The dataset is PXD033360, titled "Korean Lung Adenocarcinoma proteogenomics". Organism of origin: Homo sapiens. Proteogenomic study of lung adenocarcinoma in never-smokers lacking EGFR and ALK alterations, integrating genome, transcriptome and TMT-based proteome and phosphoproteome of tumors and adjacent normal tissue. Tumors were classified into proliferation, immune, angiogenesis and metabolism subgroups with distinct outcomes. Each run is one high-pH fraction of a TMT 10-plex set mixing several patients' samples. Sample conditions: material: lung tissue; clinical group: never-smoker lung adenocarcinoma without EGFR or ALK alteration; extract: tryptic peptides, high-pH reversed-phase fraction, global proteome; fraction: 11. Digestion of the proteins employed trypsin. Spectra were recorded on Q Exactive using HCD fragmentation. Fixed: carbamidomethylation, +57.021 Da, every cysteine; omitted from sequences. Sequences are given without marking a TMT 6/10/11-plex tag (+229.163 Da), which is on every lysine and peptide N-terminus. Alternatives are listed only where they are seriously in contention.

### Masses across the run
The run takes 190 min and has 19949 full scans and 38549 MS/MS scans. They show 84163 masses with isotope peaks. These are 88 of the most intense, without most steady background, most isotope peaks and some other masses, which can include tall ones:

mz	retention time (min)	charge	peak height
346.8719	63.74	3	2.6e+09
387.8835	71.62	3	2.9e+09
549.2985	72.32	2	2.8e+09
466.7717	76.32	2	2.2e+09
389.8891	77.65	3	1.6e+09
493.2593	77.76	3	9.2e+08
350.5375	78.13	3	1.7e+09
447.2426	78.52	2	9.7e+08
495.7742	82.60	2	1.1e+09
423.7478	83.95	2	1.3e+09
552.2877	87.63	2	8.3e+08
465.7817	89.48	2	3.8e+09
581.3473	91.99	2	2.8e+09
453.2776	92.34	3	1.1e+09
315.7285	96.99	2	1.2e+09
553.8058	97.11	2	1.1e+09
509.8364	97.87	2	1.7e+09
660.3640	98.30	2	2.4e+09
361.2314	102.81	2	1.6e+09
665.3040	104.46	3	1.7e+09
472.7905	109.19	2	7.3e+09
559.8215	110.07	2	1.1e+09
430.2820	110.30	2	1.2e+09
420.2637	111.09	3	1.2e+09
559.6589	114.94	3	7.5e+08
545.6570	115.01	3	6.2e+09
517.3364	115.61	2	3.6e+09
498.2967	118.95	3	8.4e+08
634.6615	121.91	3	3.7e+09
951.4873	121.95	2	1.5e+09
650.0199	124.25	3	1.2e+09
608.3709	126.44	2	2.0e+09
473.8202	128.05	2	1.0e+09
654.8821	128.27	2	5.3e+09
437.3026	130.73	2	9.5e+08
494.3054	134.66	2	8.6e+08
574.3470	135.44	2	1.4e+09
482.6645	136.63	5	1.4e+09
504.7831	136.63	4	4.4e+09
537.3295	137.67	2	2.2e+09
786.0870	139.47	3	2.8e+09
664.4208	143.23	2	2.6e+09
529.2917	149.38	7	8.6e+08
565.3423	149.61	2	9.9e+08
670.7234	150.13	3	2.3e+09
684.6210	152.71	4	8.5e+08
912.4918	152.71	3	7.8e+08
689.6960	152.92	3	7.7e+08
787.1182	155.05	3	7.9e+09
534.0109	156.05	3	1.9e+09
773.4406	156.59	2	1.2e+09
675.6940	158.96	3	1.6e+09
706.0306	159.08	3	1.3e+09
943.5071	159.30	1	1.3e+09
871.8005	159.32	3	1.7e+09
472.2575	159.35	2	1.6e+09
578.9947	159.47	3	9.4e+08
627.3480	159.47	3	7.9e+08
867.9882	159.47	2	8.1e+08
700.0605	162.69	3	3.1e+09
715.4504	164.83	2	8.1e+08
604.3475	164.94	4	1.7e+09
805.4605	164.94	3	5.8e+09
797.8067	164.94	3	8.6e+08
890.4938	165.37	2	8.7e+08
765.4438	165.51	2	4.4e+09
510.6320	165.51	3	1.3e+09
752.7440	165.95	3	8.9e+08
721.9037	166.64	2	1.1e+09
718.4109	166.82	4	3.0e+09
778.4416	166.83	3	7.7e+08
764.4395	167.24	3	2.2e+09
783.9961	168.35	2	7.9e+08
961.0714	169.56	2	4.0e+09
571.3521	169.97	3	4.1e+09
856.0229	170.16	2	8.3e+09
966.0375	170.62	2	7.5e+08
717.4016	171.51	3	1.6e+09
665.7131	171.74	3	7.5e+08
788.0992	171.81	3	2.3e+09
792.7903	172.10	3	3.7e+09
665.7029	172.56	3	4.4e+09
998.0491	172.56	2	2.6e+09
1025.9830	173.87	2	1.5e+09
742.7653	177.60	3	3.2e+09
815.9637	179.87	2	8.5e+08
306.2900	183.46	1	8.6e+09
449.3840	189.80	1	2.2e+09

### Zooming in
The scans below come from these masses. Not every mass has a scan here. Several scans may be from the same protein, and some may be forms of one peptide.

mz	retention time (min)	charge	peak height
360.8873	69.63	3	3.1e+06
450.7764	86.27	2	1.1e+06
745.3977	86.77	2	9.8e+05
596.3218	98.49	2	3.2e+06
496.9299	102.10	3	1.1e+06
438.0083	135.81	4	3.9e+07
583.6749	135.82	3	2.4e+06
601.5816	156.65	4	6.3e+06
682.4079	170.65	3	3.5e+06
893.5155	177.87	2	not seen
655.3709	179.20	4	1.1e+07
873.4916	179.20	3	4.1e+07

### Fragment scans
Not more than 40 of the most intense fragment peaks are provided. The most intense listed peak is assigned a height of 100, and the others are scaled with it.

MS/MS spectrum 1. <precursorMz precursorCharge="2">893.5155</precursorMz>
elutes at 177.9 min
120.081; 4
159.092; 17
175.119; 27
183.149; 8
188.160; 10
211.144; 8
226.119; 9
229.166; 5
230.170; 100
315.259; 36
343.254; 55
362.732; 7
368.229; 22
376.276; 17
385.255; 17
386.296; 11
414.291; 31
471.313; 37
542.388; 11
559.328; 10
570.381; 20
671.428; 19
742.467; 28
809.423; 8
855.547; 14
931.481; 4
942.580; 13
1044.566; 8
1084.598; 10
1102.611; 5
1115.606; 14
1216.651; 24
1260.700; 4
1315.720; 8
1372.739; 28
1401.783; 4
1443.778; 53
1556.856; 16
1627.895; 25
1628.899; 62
Sequence: LAGVTALSCWLPLR
Assignment confidence: firm, 99%
Assigned peaks: 175.119 y1 | 385.255 y3 | 931.481 y7 | 1044.566 y8 | 1115.606 y9 | 1216.651 y10 | 1315.720 y11 | 1372.739 y12 | 1443.778 y13 | 343.254 b1 | 414.291 b2 | 471.313 b3 | 570.381 b4 | 671.428 b5 | 742.467 b6 | 855.547 b7 | 942.580 b8 | 1102.611 b9 | 1401.783 b11 | 368.229 y3-NH3 | 1084.598 b9-H2O | 315.259 a1 | 386.296 a2 | 542.388 a4 | 183.149 internal LP-CO | 211.144 internal LP | 159.092 immonium W | 230.170 whole tag

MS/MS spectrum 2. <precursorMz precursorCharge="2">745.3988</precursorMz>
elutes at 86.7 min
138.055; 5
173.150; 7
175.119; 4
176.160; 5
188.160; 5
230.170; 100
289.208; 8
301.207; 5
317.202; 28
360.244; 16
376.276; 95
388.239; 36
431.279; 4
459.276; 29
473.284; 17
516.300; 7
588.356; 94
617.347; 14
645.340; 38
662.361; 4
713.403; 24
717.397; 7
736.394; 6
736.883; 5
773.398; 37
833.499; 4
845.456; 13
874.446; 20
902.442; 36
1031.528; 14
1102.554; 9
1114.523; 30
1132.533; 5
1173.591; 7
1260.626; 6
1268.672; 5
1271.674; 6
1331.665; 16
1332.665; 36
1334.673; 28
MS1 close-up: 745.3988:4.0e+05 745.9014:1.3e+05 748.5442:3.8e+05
Sequence: SAAGEQEPDK
Assignment confidence: firm, 99%
Assigned peaks: 376.276 y1 | 588.356 y3 | 717.397 y4 | 845.456 y5 | 1031.528 y7 | 1102.554 y8 | 1173.591 y9 | 317.202 b1 | 388.239 b2 | 459.276 b3 | 516.300 b4 | 645.340 b5 | 773.398 b6 | 902.442 b7 | 1114.523 b9 | 289.208 a1 | 360.244 a2 | 431.279 a3 | 617.347 a5 | 874.446 a7 | 736.394 parent-H2O²⁺ | 736.883 parent-NH3²⁺ | 230.170 whole tag

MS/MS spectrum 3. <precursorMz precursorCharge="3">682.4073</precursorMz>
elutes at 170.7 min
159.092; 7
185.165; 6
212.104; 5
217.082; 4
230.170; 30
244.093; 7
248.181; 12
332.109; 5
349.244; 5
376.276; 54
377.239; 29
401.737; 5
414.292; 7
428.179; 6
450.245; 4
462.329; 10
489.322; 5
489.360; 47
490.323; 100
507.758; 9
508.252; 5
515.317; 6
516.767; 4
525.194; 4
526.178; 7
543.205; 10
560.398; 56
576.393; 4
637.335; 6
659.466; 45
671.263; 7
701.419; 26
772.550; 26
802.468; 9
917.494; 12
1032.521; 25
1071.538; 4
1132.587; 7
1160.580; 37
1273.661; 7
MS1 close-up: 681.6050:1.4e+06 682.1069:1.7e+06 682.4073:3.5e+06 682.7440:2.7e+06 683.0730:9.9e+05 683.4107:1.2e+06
Sequence: FIPNTDDQIIVALK
Assignment confidence: firm, 99%
Assigned peaks: 376.276 y1 | 489.360 y2 | 560.398 y3 | 659.466 y4 | 772.550 y5 | 377.239 b1 | 490.323 b2 | 701.419 b4 | 802.468 b5 | 917.494 b6 | 1032.521 b7 | 1160.580 b8 | 1273.661 b9 | 349.244 a1 | 462.329 a2 | 1132.587 a8 | 212.104 internal PN | 217.082 internal TD | 244.093 internal DQ | 332.109 internal TDD | 428.179 internal PNTD | 543.205 internal PNTDD | 671.263 internal PNTDDQ | 230.170 whole tag

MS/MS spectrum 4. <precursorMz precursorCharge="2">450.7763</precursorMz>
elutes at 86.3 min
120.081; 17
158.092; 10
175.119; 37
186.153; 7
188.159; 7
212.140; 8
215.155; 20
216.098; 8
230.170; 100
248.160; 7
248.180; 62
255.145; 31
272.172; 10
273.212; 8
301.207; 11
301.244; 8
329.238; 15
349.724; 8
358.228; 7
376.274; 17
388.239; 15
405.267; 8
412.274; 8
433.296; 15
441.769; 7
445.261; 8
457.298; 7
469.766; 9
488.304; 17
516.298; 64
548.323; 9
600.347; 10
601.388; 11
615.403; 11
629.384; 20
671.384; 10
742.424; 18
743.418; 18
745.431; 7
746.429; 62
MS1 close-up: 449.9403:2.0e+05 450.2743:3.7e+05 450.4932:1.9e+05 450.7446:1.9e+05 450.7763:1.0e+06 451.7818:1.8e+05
Sequence: ASGALPR
Assignment confidence: firm, 99%
Assigned peaks: 175.119 y1 | 272.172 y2 | 600.347 y6 | 301.207 b1 | 388.239 b2 | 445.261 b3 | 516.298 b4 | 629.384 b5 | 158.092 y1-NH3 | 255.145 y2-NH3 | 273.212 a1 | 488.304 a4 | 601.388 a5 | 441.769 parent-H2O²⁺ | 216.098 internal SGA | 230.170 whole tag

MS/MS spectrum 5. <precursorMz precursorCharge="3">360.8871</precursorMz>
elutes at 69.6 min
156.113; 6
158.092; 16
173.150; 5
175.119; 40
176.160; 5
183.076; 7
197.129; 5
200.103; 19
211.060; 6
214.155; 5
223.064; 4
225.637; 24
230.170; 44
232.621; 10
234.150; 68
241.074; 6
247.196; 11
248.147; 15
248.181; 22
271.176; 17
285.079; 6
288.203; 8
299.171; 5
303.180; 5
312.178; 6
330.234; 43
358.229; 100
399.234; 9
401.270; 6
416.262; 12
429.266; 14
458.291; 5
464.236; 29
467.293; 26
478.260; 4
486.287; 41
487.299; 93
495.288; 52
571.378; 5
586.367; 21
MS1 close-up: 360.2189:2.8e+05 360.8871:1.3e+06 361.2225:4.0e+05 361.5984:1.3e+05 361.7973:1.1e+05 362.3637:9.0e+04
Sequence: QHVAQIR
Assignment confidence: firm, 99%
Assigned peaks: 175.119 y1 | 288.203 y2 | 416.262 y3 | 487.299 y4 | 586.367 y5 | 358.229 b1 | 495.288 b2 | 248.147 b2²⁺ | 158.092 y1-NH3 | 271.176 y2-NH3 | 399.234 y3-NH3 | 478.260 b2-NH3 | 330.234 a1 | 467.293 a2 | 200.103 internal AQ | 299.171 internal VAQ | 230.170 whole tag

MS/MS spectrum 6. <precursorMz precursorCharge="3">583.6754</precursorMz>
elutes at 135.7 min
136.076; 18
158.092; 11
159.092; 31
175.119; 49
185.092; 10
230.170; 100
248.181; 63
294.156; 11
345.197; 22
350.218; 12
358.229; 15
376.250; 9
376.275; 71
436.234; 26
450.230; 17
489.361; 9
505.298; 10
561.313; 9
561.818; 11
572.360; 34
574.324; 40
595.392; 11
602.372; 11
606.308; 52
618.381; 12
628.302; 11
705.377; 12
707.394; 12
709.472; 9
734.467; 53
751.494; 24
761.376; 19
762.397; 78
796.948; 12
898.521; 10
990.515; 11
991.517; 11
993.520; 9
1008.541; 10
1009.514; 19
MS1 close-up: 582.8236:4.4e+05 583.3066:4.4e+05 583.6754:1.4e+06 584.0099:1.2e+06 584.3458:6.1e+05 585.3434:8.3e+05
Sequence: NFDVGHVPIRLPR
Assignment confidence: firm, 99%
Assigned peaks: 175.119 y1 | 751.494 y6 | 376.250 y6²⁺ | 572.360 y10²⁺ | 606.308 b3 | 705.377 b4 | 762.397 b5 | 450.230 b6²⁺ | 158.092 y1-NH3 | 734.467 y6-NH3 | 294.156 internal VGH | 230.170 whole tag

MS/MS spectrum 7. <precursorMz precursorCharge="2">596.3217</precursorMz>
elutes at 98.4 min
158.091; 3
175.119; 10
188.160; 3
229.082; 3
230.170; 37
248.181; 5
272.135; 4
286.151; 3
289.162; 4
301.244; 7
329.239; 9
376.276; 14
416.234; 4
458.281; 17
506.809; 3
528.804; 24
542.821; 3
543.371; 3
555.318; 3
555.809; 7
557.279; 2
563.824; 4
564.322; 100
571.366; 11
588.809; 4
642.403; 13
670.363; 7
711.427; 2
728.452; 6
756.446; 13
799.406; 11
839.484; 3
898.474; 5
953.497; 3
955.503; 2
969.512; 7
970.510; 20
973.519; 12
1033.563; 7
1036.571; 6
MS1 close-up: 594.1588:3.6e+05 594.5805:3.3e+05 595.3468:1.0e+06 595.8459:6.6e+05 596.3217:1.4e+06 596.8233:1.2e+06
Sequence: VELANM[+15.9949]NR
Assignment confidence: firm, 99%
Assigned peaks: 175.119 y1 | 289.162 y2 | 329.239 b1 | 458.281 b2 | 571.366 b3 | 642.403 b4 | 756.446 b5 | 158.091 y1-NH3 | 272.135 y2-NH3 | 557.279 y5-CH4SO | 670.363 y6-CH4SO | 799.406 y7-CH4SO | 839.484 b6-CH4SO | 301.244 a1 | 543.371 a3 | 728.452 a5 | 564.322 parent-CH4SO²⁺ | 230.170 whole tag

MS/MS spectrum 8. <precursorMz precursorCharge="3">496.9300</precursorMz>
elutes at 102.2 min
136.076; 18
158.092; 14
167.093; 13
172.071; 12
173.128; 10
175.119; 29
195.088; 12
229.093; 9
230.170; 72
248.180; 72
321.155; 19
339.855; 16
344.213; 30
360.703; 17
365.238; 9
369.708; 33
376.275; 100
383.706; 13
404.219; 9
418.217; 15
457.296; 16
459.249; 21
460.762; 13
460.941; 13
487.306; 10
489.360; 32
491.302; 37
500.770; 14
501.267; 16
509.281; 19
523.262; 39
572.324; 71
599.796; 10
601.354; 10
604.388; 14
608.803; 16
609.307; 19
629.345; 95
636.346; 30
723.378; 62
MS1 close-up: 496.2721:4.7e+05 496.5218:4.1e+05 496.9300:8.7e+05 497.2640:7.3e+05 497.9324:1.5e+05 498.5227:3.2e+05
Sequence: NLN[+0.9840]GHSIGQYR
Assignment confidence: firm, 99%
Assigned peaks: 175.119 y1 | 523.262 y4 | 636.346 y5 | 723.378 y6 | 344.213 b1 | 457.296 b2 | 572.324 b3 | 629.345 b4 | 383.706 b5²⁺ | 158.092 y1-NH3 | 321.155 y2-NH3 | 418.217 b6-H2O²⁺ | 601.354 a4 | 167.093 internal GH-CO | 195.088 internal GH | 136.076 immonium Y | 230.170 whole tag

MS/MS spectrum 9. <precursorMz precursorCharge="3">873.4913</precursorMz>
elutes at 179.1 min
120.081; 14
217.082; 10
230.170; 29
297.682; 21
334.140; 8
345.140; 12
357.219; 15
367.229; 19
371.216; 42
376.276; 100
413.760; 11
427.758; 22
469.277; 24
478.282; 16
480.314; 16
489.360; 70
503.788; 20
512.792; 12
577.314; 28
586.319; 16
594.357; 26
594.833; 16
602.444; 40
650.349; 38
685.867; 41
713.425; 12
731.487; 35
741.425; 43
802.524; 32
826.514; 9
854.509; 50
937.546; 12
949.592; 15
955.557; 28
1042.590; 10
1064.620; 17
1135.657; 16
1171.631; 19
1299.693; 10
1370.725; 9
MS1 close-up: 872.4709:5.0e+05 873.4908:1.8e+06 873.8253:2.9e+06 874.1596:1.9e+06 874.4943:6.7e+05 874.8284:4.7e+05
Sequence: HLNFLTSEQALADFAELIK
Assignment confidence: firm, 99%
Assigned peaks: 376.276 y1 | 489.360 y2 | 602.444 y3 | 731.487 y4 | 802.524 y5 | 949.592 y6 | 1064.620 y7 | 1135.657 y8 | 367.229 b1 | 480.314 b2 | 594.357 b3 | 297.682 b3²⁺ | 741.425 b4 | 371.216 b4²⁺ | 854.509 b5 | 427.758 b5²⁺ | 955.557 b6 | 478.282 b6²⁺ | 1042.590 b7 | 1171.631 b8 | 586.319 b8²⁺ | 1299.693 b9 | 650.349 b9²⁺ | 1370.725 b10 | 685.867 b10²⁺ | 937.546 b6-H2O | 469.277 b6-H2O²⁺ | 512.792 b7-H2O²⁺ | 577.314 b8-H2O²⁺ | 713.425 a4 | 826.514 a5 | 217.082 internal SE | 334.140 internal ADF | 345.140 internal SEQ | 120.081 immonium F | 230.170 whole tag

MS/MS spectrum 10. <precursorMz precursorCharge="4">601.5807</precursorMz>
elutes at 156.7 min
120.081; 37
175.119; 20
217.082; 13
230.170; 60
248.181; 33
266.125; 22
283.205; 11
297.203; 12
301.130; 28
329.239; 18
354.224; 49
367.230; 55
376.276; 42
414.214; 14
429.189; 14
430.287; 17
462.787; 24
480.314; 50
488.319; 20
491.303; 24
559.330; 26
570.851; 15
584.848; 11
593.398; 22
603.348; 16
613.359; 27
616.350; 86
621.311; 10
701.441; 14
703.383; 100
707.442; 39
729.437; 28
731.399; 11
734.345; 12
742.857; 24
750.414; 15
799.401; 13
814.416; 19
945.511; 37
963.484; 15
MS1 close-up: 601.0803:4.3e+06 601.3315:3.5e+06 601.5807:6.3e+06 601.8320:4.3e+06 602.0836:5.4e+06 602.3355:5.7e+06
Sequence: HLLNVINENFGTLAFCRR
Assignment confidence: good, 90%
Assigned peaks: 175.119 y1 | 621.311 y10²⁺ | 742.857 y12²⁺ | 799.401 y13²⁺ | 367.230 b1 | 480.314 b2 | 593.398 b3 | 297.203 b3²⁺ | 707.442 b4 | 354.224 b4²⁺ | 963.484 y8-NH3 | 734.345 y12-NH3²⁺ | 120.081 immonium F | 230.170 whole tag

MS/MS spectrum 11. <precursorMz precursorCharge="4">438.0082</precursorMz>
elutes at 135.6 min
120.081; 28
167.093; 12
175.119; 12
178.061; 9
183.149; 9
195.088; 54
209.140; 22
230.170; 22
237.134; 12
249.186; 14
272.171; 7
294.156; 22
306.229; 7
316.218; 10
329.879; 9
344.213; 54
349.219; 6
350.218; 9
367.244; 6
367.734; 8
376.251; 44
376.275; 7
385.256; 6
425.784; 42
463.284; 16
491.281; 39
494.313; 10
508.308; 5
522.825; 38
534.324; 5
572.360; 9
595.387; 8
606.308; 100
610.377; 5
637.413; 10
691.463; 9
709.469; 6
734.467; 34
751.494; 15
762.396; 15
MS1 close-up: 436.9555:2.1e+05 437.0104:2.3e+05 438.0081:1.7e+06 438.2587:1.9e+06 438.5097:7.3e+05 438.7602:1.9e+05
Same neutral mass as scan 6, in a different charge state and at about the same time. Shared peaks include that scan's b3, b5, y1, y6, y6²⁺ and y10²⁺.
Sequence: NFDVGHVPIRLPR
Assignment confidence: firm, 99%
Assigned peaks: 175.119 y1 | 272.171 y2 | 385.256 y3 | 751.494 y6 | 376.251 y6²⁺ | 425.784 y7²⁺ | 494.313 y8²⁺ | 329.879 y8³⁺ | 522.825 y9²⁺ | 572.360 y10²⁺ | 344.213 b1 | 491.281 b2 | 606.308 b3 | 762.396 b5 | 367.244 y3-H2O | 637.413 y5-NH3 | 734.467 y6-NH3 | 367.734 y6-NH3²⁺ | 316.218 a1 | 463.284 a2 | 167.093 internal GH-CO | 195.088 internal GH | 209.140 internal HV-CO | 237.134 internal HV | 294.156 internal VGH | 120.081 immonium F | 230.170 whole tag

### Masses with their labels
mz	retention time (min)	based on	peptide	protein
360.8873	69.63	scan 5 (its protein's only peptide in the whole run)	QHVAQIR	BLTP2 (rests on one peptide)
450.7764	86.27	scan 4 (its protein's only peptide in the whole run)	ASGALPR	CDK18 (rests on one peptide)
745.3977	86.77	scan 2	SAAGEQEPDK	METAP2
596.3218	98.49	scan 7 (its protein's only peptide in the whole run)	VELANM[+15.9949]NR	UBA5 (rests on one peptide)
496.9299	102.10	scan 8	NLN[+0.9840]GHSIGQYR	METAP2
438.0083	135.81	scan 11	NFDVGHVPIRLPR	METAP2
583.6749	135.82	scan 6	NFDVGHVPIRLPR	METAP2
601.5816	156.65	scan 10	HLLNVINENFGTLAFCRR	METAP2
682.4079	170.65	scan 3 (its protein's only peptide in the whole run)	FIPNTDDQIIVALK	CANT1 (rests on one peptide)
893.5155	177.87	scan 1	LAGVTALSCWLPLR	LYPLA1
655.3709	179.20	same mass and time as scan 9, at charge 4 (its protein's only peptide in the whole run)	HLNFLTSEQALADFAELIK	PRCP (rests on one peptide)
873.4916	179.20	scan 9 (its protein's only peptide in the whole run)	HLNFLTSEQALADFAELIK	PRCP (rests on one peptide)

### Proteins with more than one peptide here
- Scans 2, 6, 8, 10 and 11: 4 peptides of Methionine aminopeptidase 2 (METAP2, P50579). These scans cover residues 49-58, 327-337, 386-398 and 401-418 of its 478 residues.